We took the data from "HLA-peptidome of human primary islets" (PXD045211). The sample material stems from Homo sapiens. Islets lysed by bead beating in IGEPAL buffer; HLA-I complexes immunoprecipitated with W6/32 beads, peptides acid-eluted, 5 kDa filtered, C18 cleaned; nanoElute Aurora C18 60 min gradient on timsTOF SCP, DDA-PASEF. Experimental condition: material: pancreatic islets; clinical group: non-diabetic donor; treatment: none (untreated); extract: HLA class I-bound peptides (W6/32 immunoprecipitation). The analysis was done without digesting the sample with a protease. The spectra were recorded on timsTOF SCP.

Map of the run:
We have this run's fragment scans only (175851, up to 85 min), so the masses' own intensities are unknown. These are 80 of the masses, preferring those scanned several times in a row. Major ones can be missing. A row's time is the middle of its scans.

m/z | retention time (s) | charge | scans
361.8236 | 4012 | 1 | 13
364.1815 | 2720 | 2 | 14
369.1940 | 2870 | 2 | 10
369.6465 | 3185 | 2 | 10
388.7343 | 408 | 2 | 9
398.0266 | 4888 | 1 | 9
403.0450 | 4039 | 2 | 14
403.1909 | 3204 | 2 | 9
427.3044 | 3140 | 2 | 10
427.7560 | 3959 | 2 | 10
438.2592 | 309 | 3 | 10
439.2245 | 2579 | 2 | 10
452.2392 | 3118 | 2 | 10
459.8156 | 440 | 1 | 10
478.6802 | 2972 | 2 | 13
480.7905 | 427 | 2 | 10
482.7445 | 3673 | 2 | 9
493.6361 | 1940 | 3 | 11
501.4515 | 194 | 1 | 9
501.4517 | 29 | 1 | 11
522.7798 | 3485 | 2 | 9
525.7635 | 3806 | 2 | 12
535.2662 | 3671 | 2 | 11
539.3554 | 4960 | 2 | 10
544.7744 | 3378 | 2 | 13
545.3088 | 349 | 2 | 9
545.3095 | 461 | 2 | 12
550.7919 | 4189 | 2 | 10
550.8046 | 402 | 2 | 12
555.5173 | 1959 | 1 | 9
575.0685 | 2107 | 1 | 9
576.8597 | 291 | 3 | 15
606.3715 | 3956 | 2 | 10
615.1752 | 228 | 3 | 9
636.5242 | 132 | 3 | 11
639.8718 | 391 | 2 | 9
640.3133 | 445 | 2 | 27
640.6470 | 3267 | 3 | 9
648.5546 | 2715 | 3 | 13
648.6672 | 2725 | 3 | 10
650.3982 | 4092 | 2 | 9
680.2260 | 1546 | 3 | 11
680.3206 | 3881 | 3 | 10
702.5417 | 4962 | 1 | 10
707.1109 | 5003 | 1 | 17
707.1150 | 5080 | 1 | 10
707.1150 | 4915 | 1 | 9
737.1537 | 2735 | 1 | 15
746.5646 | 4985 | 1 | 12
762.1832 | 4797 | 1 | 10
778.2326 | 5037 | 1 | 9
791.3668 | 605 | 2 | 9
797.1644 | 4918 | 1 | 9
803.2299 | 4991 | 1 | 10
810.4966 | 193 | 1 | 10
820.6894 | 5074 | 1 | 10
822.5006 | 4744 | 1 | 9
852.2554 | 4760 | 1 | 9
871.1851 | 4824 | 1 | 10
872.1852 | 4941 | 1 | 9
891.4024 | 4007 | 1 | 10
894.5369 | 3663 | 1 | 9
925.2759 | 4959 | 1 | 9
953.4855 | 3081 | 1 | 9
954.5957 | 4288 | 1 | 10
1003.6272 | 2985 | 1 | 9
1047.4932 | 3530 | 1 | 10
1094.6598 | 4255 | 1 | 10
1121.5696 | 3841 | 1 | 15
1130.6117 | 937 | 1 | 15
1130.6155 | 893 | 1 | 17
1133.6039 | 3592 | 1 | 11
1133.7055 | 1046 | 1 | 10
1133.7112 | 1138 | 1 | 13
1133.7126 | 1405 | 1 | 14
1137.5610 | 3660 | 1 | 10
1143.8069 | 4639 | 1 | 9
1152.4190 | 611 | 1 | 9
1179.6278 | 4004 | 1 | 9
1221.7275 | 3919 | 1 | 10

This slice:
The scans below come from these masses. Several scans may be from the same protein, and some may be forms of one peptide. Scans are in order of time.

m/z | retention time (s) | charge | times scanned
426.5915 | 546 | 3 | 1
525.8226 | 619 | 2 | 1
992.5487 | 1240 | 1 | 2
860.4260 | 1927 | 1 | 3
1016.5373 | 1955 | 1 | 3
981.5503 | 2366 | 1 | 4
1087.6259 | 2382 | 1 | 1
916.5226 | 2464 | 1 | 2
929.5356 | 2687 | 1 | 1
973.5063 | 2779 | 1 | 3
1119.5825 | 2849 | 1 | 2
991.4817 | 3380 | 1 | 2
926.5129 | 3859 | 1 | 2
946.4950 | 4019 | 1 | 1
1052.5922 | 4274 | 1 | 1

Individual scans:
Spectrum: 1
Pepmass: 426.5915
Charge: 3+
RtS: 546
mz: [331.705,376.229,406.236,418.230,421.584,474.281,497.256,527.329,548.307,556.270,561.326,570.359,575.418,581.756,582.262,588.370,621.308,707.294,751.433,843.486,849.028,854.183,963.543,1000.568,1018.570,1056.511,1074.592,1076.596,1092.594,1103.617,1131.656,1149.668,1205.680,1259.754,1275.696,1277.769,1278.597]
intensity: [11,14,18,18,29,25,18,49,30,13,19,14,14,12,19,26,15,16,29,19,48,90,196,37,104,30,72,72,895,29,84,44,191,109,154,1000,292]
Match: RLKEYEKALK
Assignment confidence: highly likely
Peaks accounted for: {"588.37": "y5", "751.43": "y6", "376.23": "y6++", "561.33": "y9++", "527.33": "b4", "1018.57": "b8", "1131.66": "b9", "570.36": "y5-H2O", "1000.57": "b8-H2O", "1277.77": "precursor"}

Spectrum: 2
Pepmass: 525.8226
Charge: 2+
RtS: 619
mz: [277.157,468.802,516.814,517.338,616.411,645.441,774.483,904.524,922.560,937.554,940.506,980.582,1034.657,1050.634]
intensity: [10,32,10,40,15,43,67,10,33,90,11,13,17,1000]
Match: IYEKTIRK
Assignment confidence: almost certain
Peaks accounted for: {"517.34": "y4", "645.44": "y5", "774.48": "y6", "937.55": "y7", "277.16": "b2", "904.52": "b7", "516.81": "precursor-H2O++", "1050.63": "precursor"}

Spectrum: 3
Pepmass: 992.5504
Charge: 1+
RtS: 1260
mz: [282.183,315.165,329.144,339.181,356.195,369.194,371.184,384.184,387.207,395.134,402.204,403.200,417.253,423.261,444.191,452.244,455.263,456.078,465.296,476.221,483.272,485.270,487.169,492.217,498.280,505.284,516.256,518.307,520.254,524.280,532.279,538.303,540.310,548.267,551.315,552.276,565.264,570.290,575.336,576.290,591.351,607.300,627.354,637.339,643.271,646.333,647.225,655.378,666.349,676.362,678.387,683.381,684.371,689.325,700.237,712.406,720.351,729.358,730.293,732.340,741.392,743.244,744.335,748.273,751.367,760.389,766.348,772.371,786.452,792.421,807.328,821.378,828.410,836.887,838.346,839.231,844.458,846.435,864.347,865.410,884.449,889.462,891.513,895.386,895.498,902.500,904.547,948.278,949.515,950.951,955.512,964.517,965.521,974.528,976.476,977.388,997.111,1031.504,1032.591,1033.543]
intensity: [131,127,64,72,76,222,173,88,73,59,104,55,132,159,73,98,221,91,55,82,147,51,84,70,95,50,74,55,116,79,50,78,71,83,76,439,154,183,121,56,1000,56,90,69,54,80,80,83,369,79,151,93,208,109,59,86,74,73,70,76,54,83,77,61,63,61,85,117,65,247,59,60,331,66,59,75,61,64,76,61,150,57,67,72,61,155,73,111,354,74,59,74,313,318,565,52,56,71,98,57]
Match: TVNSPAIYK
Assignment confidence: almost certain
Peaks accounted for: {"423.26": "y3", "591.35": "y5", "678.39": "y6", "792.42": "y7", "891.51": "y8", "315.17": "b3", "402.20": "b4", "570.29": "b6", "683.38": "b7", "846.44": "b8", "384.18": "b4-H2O", "552.28": "b6-H2O", "666.35": "b7-NH3", "828.41": "b8-H2O", "655.38": "a7", "974.53": "precursor-H2O", "282.18": "internal PAI", "403.20": "b4 isotope"}

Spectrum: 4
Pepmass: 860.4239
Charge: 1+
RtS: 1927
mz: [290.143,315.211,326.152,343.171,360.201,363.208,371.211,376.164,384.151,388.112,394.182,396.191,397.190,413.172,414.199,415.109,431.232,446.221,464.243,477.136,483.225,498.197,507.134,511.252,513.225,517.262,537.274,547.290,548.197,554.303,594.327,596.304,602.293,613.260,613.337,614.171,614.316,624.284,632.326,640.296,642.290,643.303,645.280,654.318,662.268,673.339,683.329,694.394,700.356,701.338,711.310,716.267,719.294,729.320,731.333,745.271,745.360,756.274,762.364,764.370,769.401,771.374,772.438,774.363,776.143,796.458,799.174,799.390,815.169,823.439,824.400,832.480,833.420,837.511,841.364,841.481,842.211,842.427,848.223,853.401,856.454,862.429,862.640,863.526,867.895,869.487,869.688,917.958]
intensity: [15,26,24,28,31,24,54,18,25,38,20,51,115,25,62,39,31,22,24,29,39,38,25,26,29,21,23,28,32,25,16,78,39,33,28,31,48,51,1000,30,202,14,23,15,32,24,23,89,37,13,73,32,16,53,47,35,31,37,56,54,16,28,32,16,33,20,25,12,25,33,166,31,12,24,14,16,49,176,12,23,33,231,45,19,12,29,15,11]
Match: PMPASGTSL
Assignment confidence: almost certain
Peaks accounted for: {"464.24": "y5", "632.33": "y7", "326.15": "b3", "397.19": "b4", "642.29": "b7", "729.32": "b8", "446.22": "y5-H2O", "517.26": "y6-H2O", "614.32": "y7-H2O", "745.36": "y8-H2O", "624.28": "b7-H2O", "711.31": "b8-H2O", "414.20": "internal PASGT", "643.30": "b7 isotope"}

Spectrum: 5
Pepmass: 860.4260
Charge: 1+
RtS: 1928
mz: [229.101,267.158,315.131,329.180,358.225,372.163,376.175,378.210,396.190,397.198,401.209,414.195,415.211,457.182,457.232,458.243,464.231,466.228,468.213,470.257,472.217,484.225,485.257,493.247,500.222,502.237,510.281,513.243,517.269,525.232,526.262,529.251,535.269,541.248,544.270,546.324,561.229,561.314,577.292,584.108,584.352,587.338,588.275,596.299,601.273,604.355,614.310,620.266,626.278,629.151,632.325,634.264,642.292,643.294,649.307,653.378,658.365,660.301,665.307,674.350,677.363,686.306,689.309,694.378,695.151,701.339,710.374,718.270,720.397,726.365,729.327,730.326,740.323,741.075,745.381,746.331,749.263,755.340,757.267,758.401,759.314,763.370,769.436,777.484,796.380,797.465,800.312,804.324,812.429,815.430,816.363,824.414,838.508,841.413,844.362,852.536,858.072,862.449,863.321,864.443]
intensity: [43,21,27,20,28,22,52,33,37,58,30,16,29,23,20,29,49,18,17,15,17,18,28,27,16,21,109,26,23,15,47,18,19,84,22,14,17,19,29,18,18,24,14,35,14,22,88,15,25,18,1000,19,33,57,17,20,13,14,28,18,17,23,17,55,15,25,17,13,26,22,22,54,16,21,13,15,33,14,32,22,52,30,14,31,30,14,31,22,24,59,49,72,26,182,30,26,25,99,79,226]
Same precursor as scan 4 and at about the same time. The peaks in common include scan 4's b4, b7, b8, y5 and y7.
Match: PMPASGTSL
Assignment confidence: almost certain
Peaks accounted for: {"464.23": "y5", "535.27": "y6", "632.33": "y7", "763.37": "y8", "229.10": "b2", "397.20": "b4", "484.23": "b5", "541.25": "b6", "642.29": "b7", "729.33": "b8", "517.27": "y6-H2O", "614.31": "y7-H2O", "513.24": "a6", "701.34": "a8", "414.20": "internal PASGT"}

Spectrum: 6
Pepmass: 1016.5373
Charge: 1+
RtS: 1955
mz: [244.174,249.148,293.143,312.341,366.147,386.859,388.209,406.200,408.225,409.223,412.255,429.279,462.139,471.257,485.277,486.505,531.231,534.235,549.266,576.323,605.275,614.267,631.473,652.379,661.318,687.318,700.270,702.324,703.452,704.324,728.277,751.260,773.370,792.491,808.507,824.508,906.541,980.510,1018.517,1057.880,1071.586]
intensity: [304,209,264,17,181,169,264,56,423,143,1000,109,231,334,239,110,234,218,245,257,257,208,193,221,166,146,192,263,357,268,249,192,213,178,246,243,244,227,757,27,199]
Match: SMFPAAPAPK
Assignment confidence: almost certain
Peaks accounted for: {"412.26": "y4", "366.15": "b3", "534.24": "b5", "605.28": "b6", "702.32": "b7", "773.37": "b8", "408.23": "internal PAAPA", "409.22": "internal PAAPA isotope"}

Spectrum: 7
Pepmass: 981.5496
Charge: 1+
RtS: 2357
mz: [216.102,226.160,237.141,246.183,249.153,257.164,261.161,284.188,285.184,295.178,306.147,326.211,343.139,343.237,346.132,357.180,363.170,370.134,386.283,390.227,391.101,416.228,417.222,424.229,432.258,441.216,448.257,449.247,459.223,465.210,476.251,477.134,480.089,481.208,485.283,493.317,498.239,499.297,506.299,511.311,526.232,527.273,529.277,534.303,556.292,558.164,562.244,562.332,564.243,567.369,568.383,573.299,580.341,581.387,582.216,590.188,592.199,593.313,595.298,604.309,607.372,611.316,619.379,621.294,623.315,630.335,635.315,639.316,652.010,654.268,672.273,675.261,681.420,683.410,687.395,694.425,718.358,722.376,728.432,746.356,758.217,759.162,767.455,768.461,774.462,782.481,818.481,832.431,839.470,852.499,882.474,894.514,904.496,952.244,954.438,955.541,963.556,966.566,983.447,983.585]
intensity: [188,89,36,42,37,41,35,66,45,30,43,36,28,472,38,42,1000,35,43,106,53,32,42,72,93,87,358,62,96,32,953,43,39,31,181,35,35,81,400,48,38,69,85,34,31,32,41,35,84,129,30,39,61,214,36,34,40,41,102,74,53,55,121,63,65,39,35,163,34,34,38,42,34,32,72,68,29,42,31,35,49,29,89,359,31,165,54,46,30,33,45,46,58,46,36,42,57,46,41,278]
Match: SQFLYPKV
Assignment confidence: almost certain
Peaks accounted for: {"246.18": "y2", "343.24": "y3", "506.30": "y4", "619.38": "y5", "894.51": "y7", "216.10": "b2", "363.17": "b3", "476.25": "b4", "639.32": "b5", "459.22": "b4-NH3", "718.36": "b6-H2O", "448.26": "a4", "611.32": "a5", "424.23": "internal FLY"}

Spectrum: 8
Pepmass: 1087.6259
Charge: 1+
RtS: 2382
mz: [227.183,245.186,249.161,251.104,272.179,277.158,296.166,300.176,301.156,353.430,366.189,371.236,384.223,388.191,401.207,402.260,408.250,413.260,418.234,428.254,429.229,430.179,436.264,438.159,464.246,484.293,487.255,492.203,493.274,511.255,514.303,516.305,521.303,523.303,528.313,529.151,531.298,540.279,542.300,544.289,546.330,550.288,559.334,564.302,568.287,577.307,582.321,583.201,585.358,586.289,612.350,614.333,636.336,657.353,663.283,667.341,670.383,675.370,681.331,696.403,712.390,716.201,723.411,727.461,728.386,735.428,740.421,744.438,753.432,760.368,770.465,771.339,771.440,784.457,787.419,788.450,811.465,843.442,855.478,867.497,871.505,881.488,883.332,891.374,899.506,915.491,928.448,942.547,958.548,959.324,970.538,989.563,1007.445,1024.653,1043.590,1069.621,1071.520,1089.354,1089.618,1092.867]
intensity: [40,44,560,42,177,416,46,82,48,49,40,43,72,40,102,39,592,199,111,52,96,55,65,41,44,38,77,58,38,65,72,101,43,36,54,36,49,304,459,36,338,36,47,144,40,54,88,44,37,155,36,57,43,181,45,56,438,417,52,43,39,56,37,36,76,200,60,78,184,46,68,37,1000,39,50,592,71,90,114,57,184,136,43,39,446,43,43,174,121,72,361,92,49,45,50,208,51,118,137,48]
Match: WILEKTQAV
Assignment confidence: highly likely
Peaks accounted for: {"418.23": "y4", "546.33": "y5", "675.37": "y6", "788.45": "y7", "300.18": "b2", "413.26": "b3", "542.30": "b4", "670.38": "b5", "771.44": "b6", "899.51": "b7", "970.54": "b8", "401.21": "y4-NH3", "528.31": "y5-H2O", "657.35": "y6-H2O", "770.47": "y7-H2O", "753.43": "b6-H2O", "881.49": "b7-H2O", "272.18": "a2", "514.30": "a4", "871.51": "a7", "942.55": "a8", "1069.62": "precursor-H2O", "301.16": "internal TQA", "371.24": "internal LEK", "487.26": "internal EKTQ"}

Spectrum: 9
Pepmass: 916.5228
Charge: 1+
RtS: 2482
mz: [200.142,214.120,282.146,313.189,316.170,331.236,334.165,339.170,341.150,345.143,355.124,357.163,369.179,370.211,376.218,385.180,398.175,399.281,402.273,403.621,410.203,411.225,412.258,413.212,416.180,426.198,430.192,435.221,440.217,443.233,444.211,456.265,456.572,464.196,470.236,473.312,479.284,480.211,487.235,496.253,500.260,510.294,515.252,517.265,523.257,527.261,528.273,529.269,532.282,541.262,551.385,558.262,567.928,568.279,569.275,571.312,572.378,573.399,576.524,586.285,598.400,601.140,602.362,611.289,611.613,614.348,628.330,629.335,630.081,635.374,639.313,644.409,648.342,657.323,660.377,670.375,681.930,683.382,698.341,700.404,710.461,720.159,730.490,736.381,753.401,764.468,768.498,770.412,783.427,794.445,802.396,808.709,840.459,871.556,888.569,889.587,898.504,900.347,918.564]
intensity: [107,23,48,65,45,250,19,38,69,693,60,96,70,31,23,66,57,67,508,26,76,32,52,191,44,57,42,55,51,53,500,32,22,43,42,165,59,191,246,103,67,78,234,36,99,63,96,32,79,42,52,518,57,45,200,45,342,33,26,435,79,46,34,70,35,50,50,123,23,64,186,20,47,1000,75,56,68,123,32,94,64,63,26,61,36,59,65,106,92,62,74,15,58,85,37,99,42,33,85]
Match: SEQVAAALK
Assignment confidence: almost certain
Peaks accounted for: {"331.24": "y3", "402.27": "y4", "473.31": "y5", "572.38": "y6", "345.14": "b3", "444.21": "b4", "515.25": "b5", "586.29": "b6", "657.32": "b7", "770.41": "b8", "426.20": "b4-H2O", "568.28": "b6-H2O", "639.31": "b7-H2O", "629.34": "a7", "898.50": "precursor-H2O", "214.12": "internal AAA", "313.19": "internal VAAA", "370.21": "internal QVAA"}

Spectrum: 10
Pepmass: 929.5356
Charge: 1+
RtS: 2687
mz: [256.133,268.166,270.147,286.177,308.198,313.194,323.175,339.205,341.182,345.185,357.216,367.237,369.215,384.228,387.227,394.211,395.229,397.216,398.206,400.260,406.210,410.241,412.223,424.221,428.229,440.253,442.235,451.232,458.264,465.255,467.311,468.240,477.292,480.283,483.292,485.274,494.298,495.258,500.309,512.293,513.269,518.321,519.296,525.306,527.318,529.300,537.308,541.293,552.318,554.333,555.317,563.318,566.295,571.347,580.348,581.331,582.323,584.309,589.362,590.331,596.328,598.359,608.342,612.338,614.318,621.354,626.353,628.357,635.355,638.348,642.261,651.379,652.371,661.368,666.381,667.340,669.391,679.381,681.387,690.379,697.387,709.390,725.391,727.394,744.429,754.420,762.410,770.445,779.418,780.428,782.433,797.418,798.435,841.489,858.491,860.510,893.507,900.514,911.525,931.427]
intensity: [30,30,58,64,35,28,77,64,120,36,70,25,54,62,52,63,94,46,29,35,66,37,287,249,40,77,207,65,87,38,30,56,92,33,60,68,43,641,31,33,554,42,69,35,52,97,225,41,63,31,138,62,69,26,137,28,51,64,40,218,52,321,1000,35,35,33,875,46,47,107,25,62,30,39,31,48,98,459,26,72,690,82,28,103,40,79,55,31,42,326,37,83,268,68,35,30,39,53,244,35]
Match: APATATIATL
Assignment confidence: almost certain
Peaks accounted for: {"518.32": "y5", "589.36": "y6", "858.49": "y9", "341.18": "b4", "412.22": "b5", "513.27": "b6", "626.35": "b7", "697.39": "b8", "798.44": "b9", "286.18": "y3-H2O", "500.31": "y5-H2O", "571.35": "y6-H2O", "394.21": "b5-H2O", "495.26": "b6-H2O", "608.34": "b7-H2O", "679.38": "b8-H2O", "780.43": "b9-H2O", "384.23": "a5", "485.27": "a6", "598.36": "a7", "669.39": "a8", "770.45": "a9", "911.53": "precursor-H2O", "270.15": "internal PAT", "357.22": "internal ATIA", "387.23": "internal TATI", "442.24": "internal PATAT", "555.32": "internal PATATI"}

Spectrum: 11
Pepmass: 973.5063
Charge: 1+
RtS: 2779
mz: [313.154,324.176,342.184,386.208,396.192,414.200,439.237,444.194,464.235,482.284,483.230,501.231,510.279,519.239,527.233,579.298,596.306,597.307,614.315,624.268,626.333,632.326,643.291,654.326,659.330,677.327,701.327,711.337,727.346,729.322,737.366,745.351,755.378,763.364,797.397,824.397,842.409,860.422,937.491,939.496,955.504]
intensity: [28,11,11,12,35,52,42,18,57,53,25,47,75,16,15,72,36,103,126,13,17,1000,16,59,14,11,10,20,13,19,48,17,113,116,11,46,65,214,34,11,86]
Compared with scan 5, the neutral mass is about 113.08 Da heavier. Shared peaks include scan 5's y5, y7 and y8. Shifted by that mass: scan 5's b2 to 342.18 (b3 here), b4 to 510.28 (b5 here), b5 to 597.31 (b6 here), b6 to 654.33 (b7 here), b7 to 755.38 (b8 here).
Match: LPMPASGTSL
Assignment confidence: almost certain
Peaks accounted for: {"464.24": "y5", "632.33": "y7", "763.36": "y8", "860.42": "y9", "342.18": "b3", "439.24": "b4", "510.28": "b5", "597.31": "b6", "654.33": "b7", "755.38": "b8", "842.41": "b9", "614.32": "y7-H2O", "745.35": "y8-H2O", "579.30": "b6-H2O", "737.37": "b8-H2O", "824.40": "b9-H2O", "482.28": "a5", "626.33": "a7", "955.50": "precursor-H2O", "313.15": "internal PASG", "414.20": "internal PASGT", "501.23": "internal PASGTS"}

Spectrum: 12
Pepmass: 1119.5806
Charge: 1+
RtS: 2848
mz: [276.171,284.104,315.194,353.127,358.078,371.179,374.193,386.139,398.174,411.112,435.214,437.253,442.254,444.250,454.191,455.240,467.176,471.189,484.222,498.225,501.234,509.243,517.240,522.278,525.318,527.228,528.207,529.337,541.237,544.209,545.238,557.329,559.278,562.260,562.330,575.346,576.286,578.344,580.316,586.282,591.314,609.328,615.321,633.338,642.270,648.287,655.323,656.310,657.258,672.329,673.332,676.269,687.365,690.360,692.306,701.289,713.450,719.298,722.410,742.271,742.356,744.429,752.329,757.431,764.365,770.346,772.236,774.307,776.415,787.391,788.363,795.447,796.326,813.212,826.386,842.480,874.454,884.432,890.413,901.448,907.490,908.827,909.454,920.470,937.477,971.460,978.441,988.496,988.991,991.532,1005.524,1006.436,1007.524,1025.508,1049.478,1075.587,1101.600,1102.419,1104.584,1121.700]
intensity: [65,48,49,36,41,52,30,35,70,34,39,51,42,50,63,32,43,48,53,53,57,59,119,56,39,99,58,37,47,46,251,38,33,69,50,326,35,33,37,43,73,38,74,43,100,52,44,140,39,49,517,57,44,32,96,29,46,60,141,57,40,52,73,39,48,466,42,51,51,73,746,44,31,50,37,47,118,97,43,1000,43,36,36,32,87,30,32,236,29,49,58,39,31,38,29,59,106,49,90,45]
Match: PDGQFKDISL
Assignment confidence: almost certain
Peaks accounted for: {"575.35": "y5", "722.41": "y6", "907.49": "y8", "398.17": "b4", "545.24": "b5", "673.33": "b6", "788.36": "b7", "901.45": "b8", "988.50": "b9", "557.33": "y5-H2O", "1005.52": "y9-NH3", "527.23": "b5-H2O", "528.21": "b5-NH3", "655.32": "b6-H2O", "656.31": "b6-NH3", "770.35": "b7-H2O", "884.43": "b8-NH3", "971.46": "b9-NH3", "517.24": "a5", "276.17": "internal FK", "444.25": "internal KDIS"}

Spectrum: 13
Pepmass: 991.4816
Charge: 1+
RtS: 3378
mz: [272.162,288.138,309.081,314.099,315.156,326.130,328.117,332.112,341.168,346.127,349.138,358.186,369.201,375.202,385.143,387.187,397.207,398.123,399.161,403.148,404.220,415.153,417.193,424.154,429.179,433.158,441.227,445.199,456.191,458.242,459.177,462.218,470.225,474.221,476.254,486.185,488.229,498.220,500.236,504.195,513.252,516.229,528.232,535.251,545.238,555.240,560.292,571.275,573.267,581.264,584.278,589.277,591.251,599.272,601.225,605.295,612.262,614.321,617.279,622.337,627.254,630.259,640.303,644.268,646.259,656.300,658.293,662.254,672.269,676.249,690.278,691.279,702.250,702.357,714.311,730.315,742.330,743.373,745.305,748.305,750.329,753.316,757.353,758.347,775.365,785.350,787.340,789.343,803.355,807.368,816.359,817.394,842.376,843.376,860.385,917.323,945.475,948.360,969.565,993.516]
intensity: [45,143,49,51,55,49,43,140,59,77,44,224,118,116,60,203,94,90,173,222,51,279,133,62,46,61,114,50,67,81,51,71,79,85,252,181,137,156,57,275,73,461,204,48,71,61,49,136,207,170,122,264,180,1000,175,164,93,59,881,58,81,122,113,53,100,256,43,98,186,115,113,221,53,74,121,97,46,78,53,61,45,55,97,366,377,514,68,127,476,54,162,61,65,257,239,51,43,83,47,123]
Match: ALSDETWGL
Assignment confidence: almost certain
Peaks accounted for: {"375.20": "y3", "476.25": "y4", "605.30": "y5", "807.37": "y7", "272.16": "b3", "387.19": "b4", "516.23": "b5", "617.28": "b6", "803.36": "b7", "860.39": "b8", "458.24": "y4-H2O", "789.34": "y7-H2O", "498.22": "b5-H2O", "599.27": "b6-H2O", "785.35": "b7-H2O", "842.38": "b8-H2O", "488.23": "a5", "589.28": "a6", "775.37": "a7", "314.10": "internal SDE-H2O", "328.12": "internal DET-H2O", "332.11": "internal SDE", "346.13": "internal DET", "433.16": "internal SDET", "445.20": "internal LSDE"}

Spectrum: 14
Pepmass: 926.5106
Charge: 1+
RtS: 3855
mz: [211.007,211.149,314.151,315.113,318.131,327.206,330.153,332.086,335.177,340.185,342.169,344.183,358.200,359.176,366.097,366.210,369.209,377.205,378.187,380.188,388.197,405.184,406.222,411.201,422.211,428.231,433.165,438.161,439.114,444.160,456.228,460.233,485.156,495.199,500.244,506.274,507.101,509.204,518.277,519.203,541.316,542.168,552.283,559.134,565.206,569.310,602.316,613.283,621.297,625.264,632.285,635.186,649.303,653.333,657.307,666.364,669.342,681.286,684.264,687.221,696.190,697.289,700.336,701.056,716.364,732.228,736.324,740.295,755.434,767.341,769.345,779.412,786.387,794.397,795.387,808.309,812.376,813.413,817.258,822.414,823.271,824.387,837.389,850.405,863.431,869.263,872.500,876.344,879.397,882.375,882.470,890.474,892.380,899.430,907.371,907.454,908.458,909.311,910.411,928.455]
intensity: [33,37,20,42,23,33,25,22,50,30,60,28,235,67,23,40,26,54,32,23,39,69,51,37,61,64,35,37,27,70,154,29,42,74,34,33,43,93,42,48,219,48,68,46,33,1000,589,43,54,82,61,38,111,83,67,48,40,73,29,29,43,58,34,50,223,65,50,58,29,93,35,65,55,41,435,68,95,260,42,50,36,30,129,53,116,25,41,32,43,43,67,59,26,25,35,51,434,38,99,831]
Match: IPNPFPEL
Assignment confidence: almost certain
Peaks accounted for: {"358.20": "y3", "602.32": "y5", "716.36": "y6", "813.41": "y7", "211.15": "b2", "569.31": "b5", "666.36": "b6", "795.39": "b7", "340.19": "y3-H2O", "552.28": "b5-NH3", "541.32": "a5", "359.18": "internal NPF", "456.23": "internal PNPF"}

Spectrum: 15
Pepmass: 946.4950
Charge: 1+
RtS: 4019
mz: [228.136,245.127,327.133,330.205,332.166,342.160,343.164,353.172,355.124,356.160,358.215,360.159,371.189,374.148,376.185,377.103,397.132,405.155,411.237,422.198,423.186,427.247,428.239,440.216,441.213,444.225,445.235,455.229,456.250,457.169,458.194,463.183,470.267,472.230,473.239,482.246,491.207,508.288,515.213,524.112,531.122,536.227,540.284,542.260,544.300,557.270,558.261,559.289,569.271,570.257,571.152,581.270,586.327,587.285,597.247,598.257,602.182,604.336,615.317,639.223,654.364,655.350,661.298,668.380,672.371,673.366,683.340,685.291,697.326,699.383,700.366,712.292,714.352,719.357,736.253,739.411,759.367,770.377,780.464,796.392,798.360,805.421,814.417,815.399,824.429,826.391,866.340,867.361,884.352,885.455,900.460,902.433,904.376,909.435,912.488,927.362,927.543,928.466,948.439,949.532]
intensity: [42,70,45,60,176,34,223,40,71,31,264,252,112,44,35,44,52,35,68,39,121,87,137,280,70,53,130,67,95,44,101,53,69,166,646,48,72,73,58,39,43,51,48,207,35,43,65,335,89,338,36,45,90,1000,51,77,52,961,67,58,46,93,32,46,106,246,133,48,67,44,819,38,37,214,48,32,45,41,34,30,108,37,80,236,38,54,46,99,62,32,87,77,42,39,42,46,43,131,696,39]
Match: INDPFIDL
Assignment confidence: almost certain
Peaks accounted for: {"604.34": "y5", "719.36": "y6", "228.14": "b2", "343.16": "b3", "440.22": "b4", "587.29": "b5", "700.37": "b6", "815.40": "b7", "586.33": "y5-H2O", "422.20": "b4-H2O", "423.19": "b4-NH3", "569.27": "b5-H2O", "570.26": "b5-NH3", "683.34": "b6-NH3", "798.36": "b7-NH3", "559.29": "a5", "672.37": "a6", "928.47": "precursor-H2O", "327.13": "internal NDP", "358.22": "internal PFI", "360.16": "internal DPF", "376.19": "internal FID", "473.24": "internal DPFI", "441.21": "b4 isotope"}

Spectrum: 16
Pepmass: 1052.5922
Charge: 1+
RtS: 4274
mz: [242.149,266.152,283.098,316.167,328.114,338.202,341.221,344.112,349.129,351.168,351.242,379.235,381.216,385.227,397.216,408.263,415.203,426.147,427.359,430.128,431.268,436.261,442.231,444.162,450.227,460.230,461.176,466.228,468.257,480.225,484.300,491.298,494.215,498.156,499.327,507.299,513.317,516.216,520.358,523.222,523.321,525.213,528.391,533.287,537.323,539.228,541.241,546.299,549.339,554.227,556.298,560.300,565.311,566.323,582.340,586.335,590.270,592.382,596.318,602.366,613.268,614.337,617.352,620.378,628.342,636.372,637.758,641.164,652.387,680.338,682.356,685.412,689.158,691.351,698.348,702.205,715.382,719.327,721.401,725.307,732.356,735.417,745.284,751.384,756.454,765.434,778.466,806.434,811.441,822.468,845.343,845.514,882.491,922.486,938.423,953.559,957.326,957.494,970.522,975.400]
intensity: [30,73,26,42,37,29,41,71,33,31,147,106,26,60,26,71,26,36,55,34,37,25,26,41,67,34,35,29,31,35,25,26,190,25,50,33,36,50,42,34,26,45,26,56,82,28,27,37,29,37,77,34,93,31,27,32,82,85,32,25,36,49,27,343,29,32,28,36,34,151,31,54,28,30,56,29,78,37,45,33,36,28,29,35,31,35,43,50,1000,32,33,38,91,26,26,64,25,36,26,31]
Match: GLAPPALWDL
Assignment confidence: almost certain
Peaks accounted for: {"546.30": "y4", "617.35": "y5", "811.44": "y7", "882.49": "y8", "242.15": "b3", "436.26": "b5", "507.30": "b6", "620.38": "b7", "806.43": "b8", "415.20": "y3-H2O", "602.37": "b7-H2O", "408.26": "a5", "592.38": "a7", "778.47": "a8", "266.15": "internal APP", "379.24": "internal LAPP"}

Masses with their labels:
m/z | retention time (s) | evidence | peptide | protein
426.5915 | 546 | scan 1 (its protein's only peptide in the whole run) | RLKEYEKALK | FIS1 (rests on one peptide)
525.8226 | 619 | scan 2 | IYEKTIRK | POF1B
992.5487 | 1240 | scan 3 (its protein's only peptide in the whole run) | TVNSPAIYK | UTP11 (rests on one peptide)
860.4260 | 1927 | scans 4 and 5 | PMPASGTSL | GRB7
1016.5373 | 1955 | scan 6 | SMFPAAPAPK | RBM47
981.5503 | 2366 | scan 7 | SQFLYPKV | JUND
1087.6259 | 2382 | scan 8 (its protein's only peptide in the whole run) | WILEKTQAV | F11 (rests on one peptide)
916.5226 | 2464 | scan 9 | SEQVAAALK | JUND
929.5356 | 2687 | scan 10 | APATATIATL | RBM47
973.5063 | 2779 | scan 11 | LPMPASGTSL | GRB7
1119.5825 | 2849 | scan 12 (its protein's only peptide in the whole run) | PDGQFKDISL | PRDX1 (rests on one peptide)
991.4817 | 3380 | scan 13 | ALSDETWGL | GRB7
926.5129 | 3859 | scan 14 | IPNPFPEL | GRB7 (or a close relative)
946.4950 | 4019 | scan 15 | INDPFIDL | GAPDH
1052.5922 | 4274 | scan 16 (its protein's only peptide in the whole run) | GLAPPALWDL | PSMC2 (rests on one peptide)

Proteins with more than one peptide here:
- Scans 4, 5, 11, 13 and 14: 4 peptides of Growth factor receptor-bound protein 7 (GRB7, Q14451). These scans cover residues 67-74, 137-145 and 412-421 of its 532 residues. 1 of the peptides could also come from a close relative.
- Scans 6 and 10: 2 peptides of RNA-binding protein 47 (RBM47, A0AV96). These scans cover residues 454-463 and 546-555 of its 593 residues.
- Scans 7 and 9: 2 peptides of Transcription factor JunD (JUND, P17535). These scans cover residues 55-63 and 121-128 of its 347 residues.